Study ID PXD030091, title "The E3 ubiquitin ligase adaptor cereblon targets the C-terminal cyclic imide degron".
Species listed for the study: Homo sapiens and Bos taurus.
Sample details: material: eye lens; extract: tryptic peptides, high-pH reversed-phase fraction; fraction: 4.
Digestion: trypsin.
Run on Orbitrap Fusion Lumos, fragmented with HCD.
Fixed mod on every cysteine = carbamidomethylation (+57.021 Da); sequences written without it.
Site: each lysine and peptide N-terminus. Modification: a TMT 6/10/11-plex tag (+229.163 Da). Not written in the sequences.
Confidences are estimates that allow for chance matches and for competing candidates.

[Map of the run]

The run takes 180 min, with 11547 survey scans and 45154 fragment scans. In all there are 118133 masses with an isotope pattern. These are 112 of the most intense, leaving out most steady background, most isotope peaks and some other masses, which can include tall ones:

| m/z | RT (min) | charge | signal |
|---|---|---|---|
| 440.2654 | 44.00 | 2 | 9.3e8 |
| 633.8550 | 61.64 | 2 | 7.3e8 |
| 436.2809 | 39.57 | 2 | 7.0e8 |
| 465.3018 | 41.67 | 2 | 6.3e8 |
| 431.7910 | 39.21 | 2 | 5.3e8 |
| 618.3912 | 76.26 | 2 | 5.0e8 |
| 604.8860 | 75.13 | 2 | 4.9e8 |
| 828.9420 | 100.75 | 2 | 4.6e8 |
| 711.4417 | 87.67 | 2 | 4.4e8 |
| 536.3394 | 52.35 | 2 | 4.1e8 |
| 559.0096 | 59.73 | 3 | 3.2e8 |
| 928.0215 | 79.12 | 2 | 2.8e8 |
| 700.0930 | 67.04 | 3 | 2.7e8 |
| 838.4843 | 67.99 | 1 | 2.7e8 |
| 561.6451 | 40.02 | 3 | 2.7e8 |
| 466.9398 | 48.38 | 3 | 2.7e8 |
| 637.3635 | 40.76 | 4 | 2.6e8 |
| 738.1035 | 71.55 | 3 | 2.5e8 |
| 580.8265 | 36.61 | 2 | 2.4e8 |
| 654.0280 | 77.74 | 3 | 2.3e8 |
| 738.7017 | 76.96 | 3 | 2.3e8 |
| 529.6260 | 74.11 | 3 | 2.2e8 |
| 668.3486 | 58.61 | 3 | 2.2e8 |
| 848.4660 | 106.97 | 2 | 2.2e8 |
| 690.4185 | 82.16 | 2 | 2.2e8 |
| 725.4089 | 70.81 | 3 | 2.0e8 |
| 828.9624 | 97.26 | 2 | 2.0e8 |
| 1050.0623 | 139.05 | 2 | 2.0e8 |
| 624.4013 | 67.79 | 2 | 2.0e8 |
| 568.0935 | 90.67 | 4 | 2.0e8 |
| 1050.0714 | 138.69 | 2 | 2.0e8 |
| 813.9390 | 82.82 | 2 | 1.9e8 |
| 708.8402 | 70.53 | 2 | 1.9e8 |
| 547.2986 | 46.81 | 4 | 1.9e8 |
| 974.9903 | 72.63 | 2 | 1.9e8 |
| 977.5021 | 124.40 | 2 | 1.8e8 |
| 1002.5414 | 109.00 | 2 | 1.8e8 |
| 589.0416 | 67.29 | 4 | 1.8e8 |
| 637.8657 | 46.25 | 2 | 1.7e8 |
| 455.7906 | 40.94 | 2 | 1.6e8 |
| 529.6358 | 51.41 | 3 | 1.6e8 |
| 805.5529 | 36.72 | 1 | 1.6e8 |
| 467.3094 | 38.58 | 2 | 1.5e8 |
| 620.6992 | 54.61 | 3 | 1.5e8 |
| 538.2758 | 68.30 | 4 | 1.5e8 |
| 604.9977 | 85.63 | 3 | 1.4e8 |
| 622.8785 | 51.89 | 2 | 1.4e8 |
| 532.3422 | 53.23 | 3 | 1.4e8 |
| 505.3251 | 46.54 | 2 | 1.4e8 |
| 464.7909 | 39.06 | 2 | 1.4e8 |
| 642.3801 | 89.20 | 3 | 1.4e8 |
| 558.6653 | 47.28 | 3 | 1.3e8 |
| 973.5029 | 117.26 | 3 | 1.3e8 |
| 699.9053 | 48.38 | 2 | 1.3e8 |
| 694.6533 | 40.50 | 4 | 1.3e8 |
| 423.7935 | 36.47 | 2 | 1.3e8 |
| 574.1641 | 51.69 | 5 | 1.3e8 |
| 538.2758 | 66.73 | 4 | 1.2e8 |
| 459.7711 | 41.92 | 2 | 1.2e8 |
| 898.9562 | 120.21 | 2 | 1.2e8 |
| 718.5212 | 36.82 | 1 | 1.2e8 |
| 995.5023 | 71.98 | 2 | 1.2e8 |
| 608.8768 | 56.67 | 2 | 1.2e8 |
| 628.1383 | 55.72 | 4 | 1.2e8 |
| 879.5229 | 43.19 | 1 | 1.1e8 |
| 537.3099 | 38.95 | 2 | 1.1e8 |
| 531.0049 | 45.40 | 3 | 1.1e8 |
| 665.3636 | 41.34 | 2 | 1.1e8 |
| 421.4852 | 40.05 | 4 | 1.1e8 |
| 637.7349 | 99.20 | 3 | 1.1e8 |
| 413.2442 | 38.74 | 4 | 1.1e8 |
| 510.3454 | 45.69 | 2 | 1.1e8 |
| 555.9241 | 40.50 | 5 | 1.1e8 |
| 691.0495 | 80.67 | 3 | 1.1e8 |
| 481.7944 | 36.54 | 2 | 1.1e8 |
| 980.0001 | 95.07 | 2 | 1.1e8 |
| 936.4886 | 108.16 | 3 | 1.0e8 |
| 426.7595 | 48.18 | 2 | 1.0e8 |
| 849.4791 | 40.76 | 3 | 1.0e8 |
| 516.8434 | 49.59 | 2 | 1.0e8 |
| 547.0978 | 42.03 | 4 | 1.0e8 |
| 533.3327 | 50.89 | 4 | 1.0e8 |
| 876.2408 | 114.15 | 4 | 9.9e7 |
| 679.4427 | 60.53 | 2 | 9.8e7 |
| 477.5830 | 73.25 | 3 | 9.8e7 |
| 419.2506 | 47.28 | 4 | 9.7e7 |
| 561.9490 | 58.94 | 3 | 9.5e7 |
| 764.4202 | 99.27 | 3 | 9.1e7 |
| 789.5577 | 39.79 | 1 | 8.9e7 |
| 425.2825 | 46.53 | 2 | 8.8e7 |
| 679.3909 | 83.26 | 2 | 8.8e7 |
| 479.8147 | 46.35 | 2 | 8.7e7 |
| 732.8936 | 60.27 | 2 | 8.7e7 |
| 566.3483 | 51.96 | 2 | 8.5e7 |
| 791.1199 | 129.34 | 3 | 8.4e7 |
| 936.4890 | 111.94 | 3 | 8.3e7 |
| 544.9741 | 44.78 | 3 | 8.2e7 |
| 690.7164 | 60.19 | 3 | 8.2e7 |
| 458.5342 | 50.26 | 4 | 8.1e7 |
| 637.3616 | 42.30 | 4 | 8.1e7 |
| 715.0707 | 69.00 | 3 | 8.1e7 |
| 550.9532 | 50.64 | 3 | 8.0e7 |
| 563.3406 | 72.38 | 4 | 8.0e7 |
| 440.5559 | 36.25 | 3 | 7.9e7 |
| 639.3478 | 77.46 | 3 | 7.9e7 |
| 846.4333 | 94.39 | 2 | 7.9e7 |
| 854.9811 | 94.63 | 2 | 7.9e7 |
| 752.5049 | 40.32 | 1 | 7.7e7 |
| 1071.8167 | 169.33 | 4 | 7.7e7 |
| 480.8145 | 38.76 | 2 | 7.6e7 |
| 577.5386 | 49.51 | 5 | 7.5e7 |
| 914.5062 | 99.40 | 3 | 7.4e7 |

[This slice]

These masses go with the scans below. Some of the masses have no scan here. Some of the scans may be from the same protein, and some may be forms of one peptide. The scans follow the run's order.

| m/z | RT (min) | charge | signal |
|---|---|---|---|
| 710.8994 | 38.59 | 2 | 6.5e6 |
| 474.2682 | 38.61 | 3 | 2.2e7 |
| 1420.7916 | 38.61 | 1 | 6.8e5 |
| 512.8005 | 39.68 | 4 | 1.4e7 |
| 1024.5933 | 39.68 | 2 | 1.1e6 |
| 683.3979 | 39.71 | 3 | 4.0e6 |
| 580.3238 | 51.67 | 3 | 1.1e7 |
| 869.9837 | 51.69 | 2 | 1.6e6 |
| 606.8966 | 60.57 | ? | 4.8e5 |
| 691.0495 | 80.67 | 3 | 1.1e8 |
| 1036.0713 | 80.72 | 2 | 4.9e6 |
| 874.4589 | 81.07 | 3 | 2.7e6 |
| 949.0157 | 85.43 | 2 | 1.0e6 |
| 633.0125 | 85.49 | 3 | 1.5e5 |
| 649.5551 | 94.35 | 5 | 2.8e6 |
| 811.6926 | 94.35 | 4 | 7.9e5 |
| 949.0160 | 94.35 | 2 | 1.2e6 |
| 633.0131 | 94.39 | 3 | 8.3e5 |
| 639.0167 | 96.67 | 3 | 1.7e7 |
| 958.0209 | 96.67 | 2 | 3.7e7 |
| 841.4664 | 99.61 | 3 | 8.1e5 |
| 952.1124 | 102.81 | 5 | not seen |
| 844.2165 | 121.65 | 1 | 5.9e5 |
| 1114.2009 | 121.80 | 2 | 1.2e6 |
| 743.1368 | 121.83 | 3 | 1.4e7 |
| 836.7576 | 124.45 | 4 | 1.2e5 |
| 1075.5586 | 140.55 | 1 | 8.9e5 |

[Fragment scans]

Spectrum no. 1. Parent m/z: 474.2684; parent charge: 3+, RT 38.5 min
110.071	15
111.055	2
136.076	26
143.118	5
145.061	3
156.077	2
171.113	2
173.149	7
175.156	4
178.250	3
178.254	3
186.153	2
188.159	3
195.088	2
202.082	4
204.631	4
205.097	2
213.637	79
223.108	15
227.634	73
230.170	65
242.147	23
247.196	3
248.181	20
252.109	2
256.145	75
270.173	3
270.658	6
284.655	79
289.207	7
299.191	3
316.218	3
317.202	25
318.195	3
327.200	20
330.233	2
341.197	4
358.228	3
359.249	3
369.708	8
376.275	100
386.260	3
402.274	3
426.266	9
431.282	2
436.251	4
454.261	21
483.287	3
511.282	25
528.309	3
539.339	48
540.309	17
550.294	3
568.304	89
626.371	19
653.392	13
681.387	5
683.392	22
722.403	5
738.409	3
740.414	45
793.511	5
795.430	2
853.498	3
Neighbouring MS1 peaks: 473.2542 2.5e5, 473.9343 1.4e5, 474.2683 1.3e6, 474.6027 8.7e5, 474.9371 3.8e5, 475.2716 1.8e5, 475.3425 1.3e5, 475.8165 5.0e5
Plausible peptides:
1) SHGGLGGSYK (99%)
Fragment annotation: 376.275 [y1] | 539.339 [y2] | 270.173 [y2(2+)] | 626.371 [y3] | 683.392 [y4] | 740.414 [y5] | 853.498 [y6] | 317.202 [b1] | 454.261 [b2] | 227.634 [b2(2+)] | 511.282 [b3] | 256.145 [b3(2+)] | 568.304 [b4] | 284.655 [b4(2+)] | 681.387 [b5] | 341.197 [b5(2+)] | 738.409 [b6] | 369.708 [b6(2+)] | 795.430 [b7] | 359.249 [y1-17] | 722.403 [y5-18] | 436.251 [b2-18] | 550.294 [b4-18] | 289.207 [a1] | 426.266 [a2] | 483.287 [a3] | 540.309 [a4] | 653.392 [a5] | 143.118 [internal GL-28] | 145.061 [internal GS] | 171.113 [internal GL] | 195.088 [internal HG] | 202.082 [internal GGS] | 252.109 [internal HGG] | 110.071 [H immonium] | 136.076 [Y immonium] | 230.170 [cleaved tag]

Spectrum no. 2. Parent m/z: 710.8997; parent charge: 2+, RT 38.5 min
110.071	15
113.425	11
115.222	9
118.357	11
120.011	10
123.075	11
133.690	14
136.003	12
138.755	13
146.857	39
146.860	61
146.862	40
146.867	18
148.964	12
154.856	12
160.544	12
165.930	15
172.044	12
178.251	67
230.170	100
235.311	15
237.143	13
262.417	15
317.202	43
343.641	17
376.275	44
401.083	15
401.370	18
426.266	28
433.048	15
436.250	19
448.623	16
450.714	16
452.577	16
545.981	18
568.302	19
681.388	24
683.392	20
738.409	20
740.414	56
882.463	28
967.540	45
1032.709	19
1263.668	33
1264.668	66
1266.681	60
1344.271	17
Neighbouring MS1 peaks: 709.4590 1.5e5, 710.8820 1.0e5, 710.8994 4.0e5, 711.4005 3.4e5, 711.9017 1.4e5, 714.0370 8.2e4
The same neutral mass as scan 1, in a different charge state and at about the same time. Shared peaks include that scan's b1, b4, b5, b6, y1, y4 and y5.
Plausible peptides:
1) SHGGLGGSYK (99%)
Fragment annotation: 376.275 [y1] | 683.392 [y4] | 740.414 [y5] | 967.540 [y8] | 317.202 [b1] | 568.302 [b4] | 681.388 [b5] | 738.409 [b6] | 882.463 [b8] | 436.250 [b2-18] | 426.266 [a2] | 110.071 [H immonium] | 230.170 [cleaved tag]

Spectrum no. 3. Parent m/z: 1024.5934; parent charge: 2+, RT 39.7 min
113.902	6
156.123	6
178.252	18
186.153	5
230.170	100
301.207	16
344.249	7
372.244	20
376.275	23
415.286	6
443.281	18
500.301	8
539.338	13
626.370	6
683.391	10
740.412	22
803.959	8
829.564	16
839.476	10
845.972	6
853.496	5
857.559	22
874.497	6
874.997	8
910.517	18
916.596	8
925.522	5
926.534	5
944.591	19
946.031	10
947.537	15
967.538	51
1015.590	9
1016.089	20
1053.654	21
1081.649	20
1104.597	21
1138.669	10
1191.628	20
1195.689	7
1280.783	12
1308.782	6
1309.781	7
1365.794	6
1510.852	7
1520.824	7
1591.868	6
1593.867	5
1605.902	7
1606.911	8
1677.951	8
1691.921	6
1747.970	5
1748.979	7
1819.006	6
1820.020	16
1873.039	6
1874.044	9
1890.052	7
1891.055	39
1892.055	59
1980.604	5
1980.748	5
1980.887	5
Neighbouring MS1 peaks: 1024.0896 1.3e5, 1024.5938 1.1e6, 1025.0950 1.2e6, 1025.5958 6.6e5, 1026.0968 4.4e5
Relative to scan 2, this peptide measures about 627.39 Da heavier. Recurring here: scan 2's y1, y4, y5 and y8. Shifted by that mass: scan 2's b1 to 944.591 (b6 here), b4 to 1195.689 (b9 here), b5 to 1308.782 (b10 here), b6 to 1365.794 (b11 here).
Plausible peptides:
1) AAAGKSHGGLGGSYK (99%)
Fragment annotation: 376.275 [y1] | 539.338 [y2] | 626.370 [y3] | 683.391 [y4] | 740.412 [y5] | 853.496 [y6] | 910.517 [y7] | 967.538 [y8] | 1104.597 [y9] | 1191.628 [y10] | 1605.902 [y12] | 1747.970 [y14] | 874.497 [y14(2+)] | 301.207 [b1] | 372.244 [b2] | 443.281 [b3] | 500.301 [b4] | 857.559 [b5] | 944.591 [b6] | 1081.649 [b7] | 1138.669 [b8] | 1195.689 [b9] | 1308.782 [b10] | 1365.794 [b11] | 344.249 [a2] | 415.286 [a3] | 829.564 [a5] | 916.596 [a6] | 1053.654 [a7] | 1280.783 [a10] | 1015.590 [parent-18(2+)] | 1016.089 [parent-17(2+)] | 230.170 [cleaved tag] | 874.997 [y14(2+) iso1] | 1309.781 [b10 iso1] | 1606.911 [y12 iso1] | 1748.979 [y14 iso1]

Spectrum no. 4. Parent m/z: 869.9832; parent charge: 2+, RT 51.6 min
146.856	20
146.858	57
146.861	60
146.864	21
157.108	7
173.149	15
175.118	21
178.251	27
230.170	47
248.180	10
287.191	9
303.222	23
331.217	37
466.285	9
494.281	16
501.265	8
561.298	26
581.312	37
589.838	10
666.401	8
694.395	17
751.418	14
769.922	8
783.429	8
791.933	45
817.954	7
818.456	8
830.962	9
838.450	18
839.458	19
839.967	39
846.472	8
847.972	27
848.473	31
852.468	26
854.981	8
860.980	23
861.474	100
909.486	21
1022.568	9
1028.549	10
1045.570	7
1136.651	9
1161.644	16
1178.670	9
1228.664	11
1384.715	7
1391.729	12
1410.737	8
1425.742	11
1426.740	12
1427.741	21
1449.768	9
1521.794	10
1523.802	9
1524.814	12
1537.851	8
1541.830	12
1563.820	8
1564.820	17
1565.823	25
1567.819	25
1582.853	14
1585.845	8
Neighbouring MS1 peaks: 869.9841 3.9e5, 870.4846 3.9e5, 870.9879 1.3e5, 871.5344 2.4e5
Plausible peptides:
1) TYSLGSALRPTTSR (99%)
Fragment annotation: 175.118 [y1] | 561.298 [y5] | 1045.570 [y10] | 331.217 [b1] | 494.281 [b2] | 581.312 [b3] | 694.395 [b4] | 751.418 [b5] | 838.450 [b6] | 909.486 [b7] | 1022.568 [b8] | 1178.670 [b9] | 589.838 [b9(2+)] | 157.108 [y1-18] | 1028.549 [y10-17] | 1228.664 [y12-17] | 1391.729 [y13-17] | 1161.644 [b9-17] | 303.222 [a1] | 466.285 [a2] | 666.401 [a4] | 860.980 [parent-18(2+)] | 861.474 [parent-17(2+)] | 230.170 [cleaved tag]

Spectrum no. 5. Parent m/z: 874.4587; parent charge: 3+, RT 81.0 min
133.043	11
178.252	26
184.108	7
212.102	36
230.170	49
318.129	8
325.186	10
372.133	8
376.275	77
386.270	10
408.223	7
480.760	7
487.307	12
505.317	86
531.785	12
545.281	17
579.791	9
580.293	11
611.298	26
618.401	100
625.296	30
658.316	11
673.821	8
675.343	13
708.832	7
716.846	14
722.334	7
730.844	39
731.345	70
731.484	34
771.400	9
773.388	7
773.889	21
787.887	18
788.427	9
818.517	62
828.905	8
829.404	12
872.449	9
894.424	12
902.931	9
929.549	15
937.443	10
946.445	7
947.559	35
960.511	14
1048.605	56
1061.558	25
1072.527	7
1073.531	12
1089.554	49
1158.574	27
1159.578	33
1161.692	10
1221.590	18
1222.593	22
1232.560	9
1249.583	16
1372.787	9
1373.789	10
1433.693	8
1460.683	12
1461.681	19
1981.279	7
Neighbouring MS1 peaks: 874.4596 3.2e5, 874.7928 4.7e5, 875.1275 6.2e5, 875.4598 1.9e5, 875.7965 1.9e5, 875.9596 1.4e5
Plausible peptides:
1) RCELTAECPNLTESLLEK (99%)
Fragment annotation: 376.275 [y1] | 505.317 [y2] | 618.401 [y3] | 731.484 [y4] | 818.517 [y5] | 947.559 [y6] | 1048.605 [y7] | 1161.692 [y8] | 1372.787 [y10] | 386.270 [b1] | 675.343 [b3] | 788.427 [b4] | 960.511 [b6] | 480.760 [b6(2+)] | 1089.554 [b7] | 545.281 [b7(2+)] | 1249.583 [b8] | 625.296 [b8(2+)] | 673.821 [b9(2+)] | 1460.683 [b10] | 730.844 [b10(2+)] | 487.307 [y2-18] | 929.549 [y6-18] | 658.316 [b3-17] | 771.400 [b4-17] | 872.449 [b5-17] | 1072.527 [b7-17] | 1232.560 [b8-17] | 722.334 [b10-17(2+)] | 828.905 [b12-18(2+)] | 1061.558 [a7] | 1221.590 [a8] | 184.108 [internal PN-28] | 212.102 [internal PN] | 318.129 [internal TES] | 325.186 [internal PNL] | 372.133 [internal CPN] | 133.043 [C(cam) immonium] | 230.170 [cleaved tag] | 829.404 [b12-18(2+) iso1] | 1222.593 [a8 iso1] | 1373.789 [y10 iso1] | 1461.681 [b10 iso1]

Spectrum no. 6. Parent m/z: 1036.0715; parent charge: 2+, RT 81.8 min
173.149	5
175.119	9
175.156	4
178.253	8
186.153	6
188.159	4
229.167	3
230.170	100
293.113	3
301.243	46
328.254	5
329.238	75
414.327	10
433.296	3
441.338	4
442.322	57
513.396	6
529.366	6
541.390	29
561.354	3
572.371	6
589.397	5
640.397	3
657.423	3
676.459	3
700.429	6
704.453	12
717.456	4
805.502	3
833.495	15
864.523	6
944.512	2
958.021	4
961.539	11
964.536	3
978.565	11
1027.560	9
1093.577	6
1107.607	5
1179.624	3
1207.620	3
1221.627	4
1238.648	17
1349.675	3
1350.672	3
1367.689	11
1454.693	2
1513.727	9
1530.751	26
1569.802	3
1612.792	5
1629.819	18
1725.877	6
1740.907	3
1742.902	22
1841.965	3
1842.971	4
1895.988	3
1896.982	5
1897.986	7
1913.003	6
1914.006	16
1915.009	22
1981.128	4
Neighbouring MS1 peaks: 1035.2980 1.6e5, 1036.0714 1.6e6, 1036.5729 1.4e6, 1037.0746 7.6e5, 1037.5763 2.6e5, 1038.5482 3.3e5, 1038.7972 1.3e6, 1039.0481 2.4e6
Plausible peptides:
1) VIVYEMENFQGKR (99%)
Fragment annotation: 175.119 [y1] | 589.397 [y3] | 717.456 [y4] | 864.523 [y5] | 978.565 [y6] | 1107.607 [y7] | 1238.648 [y8] | 1367.689 [y9] | 1530.751 [y10] | 1629.819 [y11] | 1742.902 [y12] | 329.238 [b1] | 442.322 [b2] | 541.390 [b3] | 704.453 [b4] | 833.495 [b5] | 964.536 [b6] | 1093.577 [b7] | 1207.620 [b8] | 572.371 [y3-17] | 700.429 [y4-17] | 961.539 [y6-17] | 1221.627 [y8-17] | 1349.675 [y9-18] | 1350.672 [y9-17] | 1513.727 [y10-17] | 1612.792 [y11-17] | 1725.877 [y12-17] | 301.243 [a1] | 414.327 [a2] | 513.396 [a3] | 676.459 [a4] | 805.502 [a5] | 1179.624 [a8] | 1027.560 [parent-17(2+)] | 293.113 [internal YE] | 230.170 [cleaved tag]

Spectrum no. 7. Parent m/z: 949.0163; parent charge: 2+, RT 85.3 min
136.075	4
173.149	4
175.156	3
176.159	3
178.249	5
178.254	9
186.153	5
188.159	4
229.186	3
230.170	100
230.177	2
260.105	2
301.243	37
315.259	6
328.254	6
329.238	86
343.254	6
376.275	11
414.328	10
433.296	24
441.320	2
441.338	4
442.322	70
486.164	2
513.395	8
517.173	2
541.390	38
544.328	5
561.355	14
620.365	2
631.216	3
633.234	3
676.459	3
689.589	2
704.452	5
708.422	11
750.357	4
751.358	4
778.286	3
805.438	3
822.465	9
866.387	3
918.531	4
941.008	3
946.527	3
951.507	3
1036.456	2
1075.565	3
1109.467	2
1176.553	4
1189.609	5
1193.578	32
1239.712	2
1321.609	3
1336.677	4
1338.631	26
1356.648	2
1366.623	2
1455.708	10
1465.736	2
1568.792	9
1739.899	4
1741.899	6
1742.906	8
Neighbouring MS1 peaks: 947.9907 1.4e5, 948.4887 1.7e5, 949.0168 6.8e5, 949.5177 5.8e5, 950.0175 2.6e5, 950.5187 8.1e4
Relative to scan 6, this peptide measures about 174.11 Da lighter. Recurring here: scan 6's b1, b2, b3 and b4. Shifted by that mass: that scan's y9 to 1193.578 (y8 here), y10 to 1356.648 (y9 here), y11 to 1455.708 (y10 here), y12 to 1568.792 (y11 here).
Plausible peptides:
1) VIVYE(-h2o)MENFQGK (85%)
2) something unlisted (15%)
Fragment annotation: 376.275 [y1] | 433.296 [y2] | 561.355 [y3] | 708.422 [y4] | 822.465 [y5] | 951.507 [y6] | 1193.578 [y8] | 1356.648 [y9] | 1455.708 [y10] | 1568.792 [y11] | 329.238 [b1] | 442.322 [b2] | 541.390 [b3] | 704.452 [b4] | 946.527 [b6] | 1075.565 [b7] | 1189.609 [b8] | 1336.677 [b9] | 544.328 [y3-17] | 805.438 [y5-17] | 1176.553 [y8-17] | 1338.631 [y9-18] | 301.243 [a1] | 414.328 [a2] | 513.395 [a3] | 676.459 [a4] | 918.531 [a6] | 486.164 [internal E(-h2o)MEN] | 136.075 [Y immonium] | 230.170 [cleaved tag]

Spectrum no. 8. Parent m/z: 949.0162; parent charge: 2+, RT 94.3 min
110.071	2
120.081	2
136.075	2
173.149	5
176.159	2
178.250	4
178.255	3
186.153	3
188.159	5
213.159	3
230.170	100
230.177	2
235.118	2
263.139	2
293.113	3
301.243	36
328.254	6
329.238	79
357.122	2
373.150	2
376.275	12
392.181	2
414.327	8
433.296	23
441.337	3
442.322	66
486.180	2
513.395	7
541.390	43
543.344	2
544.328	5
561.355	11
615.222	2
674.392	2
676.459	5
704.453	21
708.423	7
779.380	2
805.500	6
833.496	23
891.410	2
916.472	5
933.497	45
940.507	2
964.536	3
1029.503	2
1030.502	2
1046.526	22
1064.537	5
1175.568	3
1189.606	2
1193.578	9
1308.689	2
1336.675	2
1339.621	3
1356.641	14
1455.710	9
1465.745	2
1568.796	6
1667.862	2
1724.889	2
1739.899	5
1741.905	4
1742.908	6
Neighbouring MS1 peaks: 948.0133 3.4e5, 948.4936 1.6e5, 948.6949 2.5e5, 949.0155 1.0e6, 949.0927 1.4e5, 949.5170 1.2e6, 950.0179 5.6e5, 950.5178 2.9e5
Same precursor as scan 7, but 9 min later. A modification may sit on another residue here, which would move the fragments between the two sites. Recurring here: that scan's y1, y2, y3, y4, y8, y9, y10 and y11.
Plausible peptides:
1) VIVYEME(-h2o)NFQGK (90%)
Fragment annotation: 376.275 [y1] | 433.296 [y2] | 561.355 [y3] | 708.423 [y4] | 933.497 [y6] | 1064.537 [y7] | 1193.578 [y8] | 1356.641 [y9] | 1455.710 [y10] | 1568.796 [y11] | 329.238 [b1] | 442.322 [b2] | 541.390 [b3] | 704.453 [b4] | 833.496 [b5] | 964.536 [b6] | 1189.606 [b8] | 1336.675 [b9] | 543.344 [y3-18] | 544.328 [y3-17] | 916.472 [y6-17] | 1046.526 [y7-18] | 1175.568 [y8-18] | 1339.621 [y9-17] | 301.243 [a1] | 414.327 [a2] | 513.395 [a3] | 676.459 [a4] | 805.500 [a5] | 1308.689 [a9] | 940.507 [parent-17(2+)] | 213.159 [internal IV] | 263.139 [internal VY] | 293.113 [internal YE] | 357.122 [internal ME(-h2o)N] | 373.150 [internal E(-h2o)NF] | 392.181 [internal VYE] | 120.081 [F immonium] | 136.075 [Y immonium] | 230.170 [cleaved tag]

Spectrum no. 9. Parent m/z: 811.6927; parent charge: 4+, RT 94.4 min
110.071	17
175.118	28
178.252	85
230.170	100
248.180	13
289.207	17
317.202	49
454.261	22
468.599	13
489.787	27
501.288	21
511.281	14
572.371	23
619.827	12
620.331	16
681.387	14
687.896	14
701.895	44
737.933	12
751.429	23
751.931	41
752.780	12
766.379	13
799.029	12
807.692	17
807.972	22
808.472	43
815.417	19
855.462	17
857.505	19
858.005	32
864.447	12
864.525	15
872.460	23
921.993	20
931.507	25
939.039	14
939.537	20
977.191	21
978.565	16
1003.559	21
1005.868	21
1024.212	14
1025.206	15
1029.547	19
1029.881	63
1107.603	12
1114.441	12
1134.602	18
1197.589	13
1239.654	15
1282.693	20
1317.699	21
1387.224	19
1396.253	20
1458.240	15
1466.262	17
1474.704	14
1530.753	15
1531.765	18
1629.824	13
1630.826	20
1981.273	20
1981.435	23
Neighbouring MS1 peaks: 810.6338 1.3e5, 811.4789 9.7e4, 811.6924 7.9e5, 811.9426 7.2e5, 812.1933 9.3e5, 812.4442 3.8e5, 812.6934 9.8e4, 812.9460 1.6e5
Against scan 6, the neutral mass is about 1172.61 Da heavier. Shared peaks include that scan's y1, y5, y6, y7, y10 and y11.
Plausible peptides:
1) SHGGLGGSYKVIVYEMENFQGKR (99%)
Fragment annotation: 175.118 [y1] | 864.525 [y5] | 978.565 [y6] | 489.787 [y6(2+)] | 1107.603 [y7] | 619.827 [y8(2+)] | 1530.753 [y10] | 1629.824 [y11] | 815.417 [y11(2+)] | 317.202 [b1] | 454.261 [b2] | 511.281 [b3] | 681.387 [b5] | 701.895 [b10(2+)] | 751.429 [b11(2+)] | 501.288 [b11(3+)] | 807.972 [b12(2+)] | 857.505 [b13(2+)] | 939.039 [b14(2+)] | 1003.559 [b15(2+)] | 572.371 [y3-17] | 864.447 [b8-18] | 289.207 [a1] | 110.071 [H immonium] | 230.170 [cleaved tag] | 620.331 [y8(2+) iso1] | 751.931 [b11(2+) iso1] | 858.005 [b13(2+) iso1] | 939.537 [b14(2+) iso1] | 1531.765 [y10 iso1] | 1630.826 [y11 iso1]

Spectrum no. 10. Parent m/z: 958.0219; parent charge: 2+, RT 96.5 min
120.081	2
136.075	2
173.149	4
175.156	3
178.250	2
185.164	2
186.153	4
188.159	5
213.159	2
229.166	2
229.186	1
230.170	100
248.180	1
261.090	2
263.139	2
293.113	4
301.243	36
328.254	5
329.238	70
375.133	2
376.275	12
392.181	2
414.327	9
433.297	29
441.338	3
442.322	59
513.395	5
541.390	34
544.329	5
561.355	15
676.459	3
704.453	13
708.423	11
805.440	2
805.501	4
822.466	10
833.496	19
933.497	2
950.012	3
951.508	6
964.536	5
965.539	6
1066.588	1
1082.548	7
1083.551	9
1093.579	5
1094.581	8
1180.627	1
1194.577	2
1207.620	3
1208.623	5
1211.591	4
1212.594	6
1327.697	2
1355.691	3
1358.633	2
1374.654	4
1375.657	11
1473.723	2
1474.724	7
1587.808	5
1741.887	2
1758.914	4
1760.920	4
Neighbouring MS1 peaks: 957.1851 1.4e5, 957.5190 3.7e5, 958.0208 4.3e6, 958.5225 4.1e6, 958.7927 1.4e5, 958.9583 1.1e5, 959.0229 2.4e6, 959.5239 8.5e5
Compared with scan 7, the neutral mass is about 18.01 Da heavier. Recurring here: scan 7's b3, b4, y1, y2, y3, y4, y5 and y6. Shifted by that mass: scan 7's b6 to 964.536, b7 to 1093.579, b8 to 1207.620, y8 to 1211.591, y9 to 1374.654.
Plausible peptides:
1) VIVYEMENFQGK (99%)
Fragment annotation: 376.275 [y1] | 433.297 [y2] | 561.355 [y3] | 708.423 [y4] | 822.466 [y5] | 951.508 [y6] | 1082.548 [y7] | 1211.591 [y8] | 1374.654 [y9] | 1473.723 [y10] | 329.238 [b1] | 442.322 [b2] | 541.390 [b3] | 704.453 [b4] | 833.496 [b5] | 964.536 [b6] | 1093.579 [b7] | 1207.620 [b8] | 544.329 [y3-17] | 805.440 [y5-17] | 933.497 [y6-18] | 301.243 [a1] | 414.327 [a2] | 513.395 [a3] | 676.459 [a4] | 805.501 [a5] | 185.164 [internal IV-28] | 213.159 [internal IV] | 261.090 [internal EM] | 263.139 [internal VY] | 293.113 [internal YE] | 375.133 [internal MEN] | 392.181 [internal VYE] | 120.081 [F immonium] | 136.075 [Y immonium] | 230.170 [cleaved tag] | 1083.551 [y7 iso1]

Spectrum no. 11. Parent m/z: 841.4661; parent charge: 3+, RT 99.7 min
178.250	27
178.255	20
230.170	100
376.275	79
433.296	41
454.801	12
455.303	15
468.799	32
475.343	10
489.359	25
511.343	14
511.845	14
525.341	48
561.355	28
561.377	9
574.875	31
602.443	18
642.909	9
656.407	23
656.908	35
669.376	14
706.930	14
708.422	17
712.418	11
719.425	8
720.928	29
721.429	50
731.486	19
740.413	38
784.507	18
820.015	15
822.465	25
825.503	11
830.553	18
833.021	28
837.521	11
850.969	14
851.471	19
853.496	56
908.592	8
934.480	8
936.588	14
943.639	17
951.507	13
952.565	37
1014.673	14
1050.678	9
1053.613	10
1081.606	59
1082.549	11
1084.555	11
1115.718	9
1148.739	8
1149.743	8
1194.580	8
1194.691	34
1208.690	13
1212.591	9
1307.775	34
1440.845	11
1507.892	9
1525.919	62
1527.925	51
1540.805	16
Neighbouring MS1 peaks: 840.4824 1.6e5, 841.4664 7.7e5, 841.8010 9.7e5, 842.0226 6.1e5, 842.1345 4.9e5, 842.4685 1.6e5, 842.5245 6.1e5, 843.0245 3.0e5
Against scan 10, this peptide measures about 607.35 Da heavier. The peaks in common include that scan's y1, y2, y3, y4, y5, y6 and y7. Shifted by that mass: that scan's b1 to 936.588 (b4 here), b3 to 1148.739 (b6 here), b5 to 1440.845 (b8 here).
Plausible peptides:
1) SYKVIVYEMENFQGK (99%)
Fragment annotation: 376.275 [y1] | 433.296 [y2] | 561.355 [y3] | 708.422 [y4] | 822.465 [y5] | 951.507 [y6] | 1082.549 [y7] | 837.521 [b3] | 936.588 [b4] | 468.799 [b4(2+)] | 525.341 [b5(2+)] | 1148.739 [b6] | 574.875 [b6(2+)] | 656.407 [b7(2+)] | 1440.845 [b8] | 720.928 [b8(2+)] | 850.969 [b10(2+)] | 934.480 [y6-17] | 712.418 [b8-17(2+)] | 908.592 [a4] | 230.170 [cleaved tag] | 656.908 [b7(2+) iso1] | 851.471 [b10(2+) iso1] | 1149.743 [b6 iso1]

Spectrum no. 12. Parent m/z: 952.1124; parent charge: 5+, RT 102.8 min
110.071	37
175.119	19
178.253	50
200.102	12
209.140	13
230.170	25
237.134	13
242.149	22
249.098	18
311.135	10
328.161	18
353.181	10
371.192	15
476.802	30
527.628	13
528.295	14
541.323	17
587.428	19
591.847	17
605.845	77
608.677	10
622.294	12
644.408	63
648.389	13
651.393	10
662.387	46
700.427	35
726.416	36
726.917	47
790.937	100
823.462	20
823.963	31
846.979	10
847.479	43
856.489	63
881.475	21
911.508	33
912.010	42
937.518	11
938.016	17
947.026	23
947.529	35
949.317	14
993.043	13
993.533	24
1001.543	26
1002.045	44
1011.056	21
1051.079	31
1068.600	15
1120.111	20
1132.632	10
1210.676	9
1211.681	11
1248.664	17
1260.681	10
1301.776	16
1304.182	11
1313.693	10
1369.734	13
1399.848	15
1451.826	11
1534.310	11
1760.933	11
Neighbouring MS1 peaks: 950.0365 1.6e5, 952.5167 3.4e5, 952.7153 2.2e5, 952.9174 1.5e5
Plausible peptides:
1) KLHDEEIQELQAQIQEQHVQIDMDVSKPDLTAALR (99%)
Fragment annotation: 175.119 [y1] | 644.408 [y6] | 856.489 [y8] | 1399.848 [y11] | 700.427 [y11(2+)] | 823.462 [y13(2+)] | 1760.933 [y14] | 937.518 [y15(2+)] | 1001.543 [y16(2+)] | 1051.079 [y17(2+)] | 587.428 [b1] | 476.802 [b4(2+)] | 541.323 [b5(2+)] | 1210.676 [b6] | 605.845 [b6(2+)] | 662.387 [b7(2+)] | 1451.826 [b8] | 726.416 [b8(2+)] | 790.937 [b9(2+)] | 527.628 [b9(3+)] | 847.479 [b10(2+)] | 911.508 [b11(2+)] | 947.026 [b12(2+)] | 1011.056 [b13(2+)] | 938.016 [b12-18(2+)] | 1002.045 [b13-18(2+)] | 1369.734 [b19-17(2+)] | 200.102 [internal QA] | 209.140 [internal HV-28] | 237.134 [internal HV] | 242.149 [internal IQ] | 328.161 [internal QAQ] | 353.181 [internal EIQ-18] | 371.192 [internal EIQ] | 110.071 [H immonium] | 230.170 [cleaved tag] | 726.917 [b8(2+) iso1] | 823.963 [y13(2+) iso1] | 912.010 [b11(2+) iso1] | 947.529 [b12(2+) iso1] | 1211.681 [b6 iso1]

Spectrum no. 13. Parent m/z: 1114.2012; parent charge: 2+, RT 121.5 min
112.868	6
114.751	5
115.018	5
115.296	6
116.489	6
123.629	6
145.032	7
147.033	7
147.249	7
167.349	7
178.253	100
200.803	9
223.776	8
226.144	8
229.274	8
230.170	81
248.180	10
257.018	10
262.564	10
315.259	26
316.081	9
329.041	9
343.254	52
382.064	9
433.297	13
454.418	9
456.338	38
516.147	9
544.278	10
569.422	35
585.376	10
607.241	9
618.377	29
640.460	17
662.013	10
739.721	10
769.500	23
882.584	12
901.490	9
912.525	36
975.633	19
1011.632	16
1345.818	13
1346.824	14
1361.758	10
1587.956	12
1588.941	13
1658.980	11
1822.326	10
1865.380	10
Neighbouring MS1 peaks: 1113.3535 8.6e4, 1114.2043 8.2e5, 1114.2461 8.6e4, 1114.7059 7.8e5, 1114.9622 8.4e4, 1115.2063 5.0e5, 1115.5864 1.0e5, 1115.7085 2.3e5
Plausible peptides:
1) ILLAELEQLKGQGK (99%)
Fragment annotation: 433.297 [y2] | 618.377 [y4] | 975.633 [y5] | 1345.818 [y8] | 1587.956 [y10] | 1658.980 [y11] | 343.254 [b1] | 456.338 [b2] | 569.422 [b3] | 640.460 [b4] | 769.500 [b5] | 882.584 [b6] | 1011.632 [b7] | 315.259 [a1] | 230.170 [cleaved tag] | 1346.824 [y8 iso1] | 1588.941 [y10 iso1]

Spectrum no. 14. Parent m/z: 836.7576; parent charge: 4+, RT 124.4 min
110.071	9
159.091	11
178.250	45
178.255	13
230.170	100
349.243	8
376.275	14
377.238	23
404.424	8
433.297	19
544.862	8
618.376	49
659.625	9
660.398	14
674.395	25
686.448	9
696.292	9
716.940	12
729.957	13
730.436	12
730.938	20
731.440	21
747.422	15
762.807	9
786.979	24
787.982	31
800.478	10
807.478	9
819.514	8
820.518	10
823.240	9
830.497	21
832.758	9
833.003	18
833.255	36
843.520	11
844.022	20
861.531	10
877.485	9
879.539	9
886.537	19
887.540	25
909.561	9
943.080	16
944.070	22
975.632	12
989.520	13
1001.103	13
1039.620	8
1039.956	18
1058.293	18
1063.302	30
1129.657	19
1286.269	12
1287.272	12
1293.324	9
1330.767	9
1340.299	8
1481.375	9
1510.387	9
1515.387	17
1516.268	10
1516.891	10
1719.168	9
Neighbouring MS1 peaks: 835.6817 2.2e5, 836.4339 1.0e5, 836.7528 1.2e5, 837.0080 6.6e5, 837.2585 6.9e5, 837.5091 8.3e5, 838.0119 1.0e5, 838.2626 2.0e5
Against scan 13, the neutral mass is about 1116.61 Da heavier. The peaks in common include that scan's y2, y4 and y5.
Plausible peptides:
1) FLEQQNKILLAELEQLKGQGK (99%)
Fragment annotation: 376.275 [y1] | 433.297 [y2] | 618.376 [y4] | 975.632 [y5] | 544.862 [y6(2+)] | 729.957 [y9(2+)] | 886.537 [y12(2+)] | 943.080 [y13(2+)] | 377.238 [b1] | 747.422 [b4] | 989.520 [b6] | 730.436 [b8(2+)] | 786.979 [b9(2+)] | 843.520 [b10(2+)] | 349.243 [a1] | 230.170 [cleaved tag] | 730.938 [b8(2+) iso1] | 731.440 [b8(2+) iso2] | 844.022 [b10(2+) iso1]

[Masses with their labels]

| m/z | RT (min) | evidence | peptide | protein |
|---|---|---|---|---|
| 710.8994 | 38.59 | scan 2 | SHGGLGGSYK | CRYBB3 |
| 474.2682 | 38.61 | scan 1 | SHGGLGGSYK | CRYBB3 |
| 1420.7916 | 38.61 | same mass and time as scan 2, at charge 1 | SHGGLGGSYK | CRYBB3 |
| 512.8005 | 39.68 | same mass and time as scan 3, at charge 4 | AAAGKSHGGLGGSYK | CRYBB3 |
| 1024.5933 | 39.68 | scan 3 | AAAGKSHGGLGGSYK | CRYBB3 |
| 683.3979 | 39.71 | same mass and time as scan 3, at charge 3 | AAAGKSHGGLGGSYK | CRYBB3 |
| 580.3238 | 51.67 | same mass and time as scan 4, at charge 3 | TYSLGSALRPTTSR | VIM |
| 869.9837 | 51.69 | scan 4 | TYSLGSALRPTTSR | VIM |
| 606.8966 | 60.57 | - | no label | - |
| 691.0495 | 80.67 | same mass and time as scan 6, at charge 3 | VIVYEMENFQGKR | CRYBB3 |
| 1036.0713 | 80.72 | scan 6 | VIVYEMENFQGKR | CRYBB3 |
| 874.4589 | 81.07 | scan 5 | RCELTAECPNLTESLLEK | CRYBB3 |
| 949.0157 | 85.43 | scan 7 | VIVYE(-h2o)MENFQGK | CRYBB3 |
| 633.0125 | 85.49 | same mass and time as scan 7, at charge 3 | VIVYE(-h2o)MENFQGK | CRYBB3 |
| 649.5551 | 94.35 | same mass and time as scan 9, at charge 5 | SHGGLGGSYKVIVYEMENFQGKR | CRYBB3 |
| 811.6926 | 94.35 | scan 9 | SHGGLGGSYKVIVYEMENFQGKR | CRYBB3 |
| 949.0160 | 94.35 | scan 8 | VIVYEME(-h2o)NFQGK | CRYBB3 |
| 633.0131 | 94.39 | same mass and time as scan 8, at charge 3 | VIVYEME(-h2o)NFQGK | CRYBB3 |
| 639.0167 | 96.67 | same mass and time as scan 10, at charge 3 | VIVYEMENFQGK | CRYBB3 |
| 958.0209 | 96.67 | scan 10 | VIVYEMENFQGK | CRYBB3 |
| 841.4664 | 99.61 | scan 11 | SYKVIVYEMENFQGK | CRYBB3 |
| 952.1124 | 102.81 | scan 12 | KLHDEEIQELQAQIQEQHVQIDMDVSKPDLTAALR | VIM |
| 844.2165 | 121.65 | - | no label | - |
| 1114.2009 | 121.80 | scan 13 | ILLAELEQLKGQGK | VIM |
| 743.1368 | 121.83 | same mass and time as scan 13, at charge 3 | ILLAELEQLKGQGK | VIM |
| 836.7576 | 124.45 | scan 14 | FLEQQNKILLAELEQLKGQGK | VIM |
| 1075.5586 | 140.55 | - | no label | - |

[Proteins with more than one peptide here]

- Scans 1, 2, 3, 5, 6, 7, 8, 9, 10 and 11: 7 peptides of Beta-crystallin B3 (CRYBB3, P19141). These scans cover residues 11-55 of its 211 residues.
- Scans 4, 12, 13 and 14: 4 peptides of Vimentin (VIM, P48616). These scans cover residues 37-50, 123-143 and 236-270 of its 466 residues.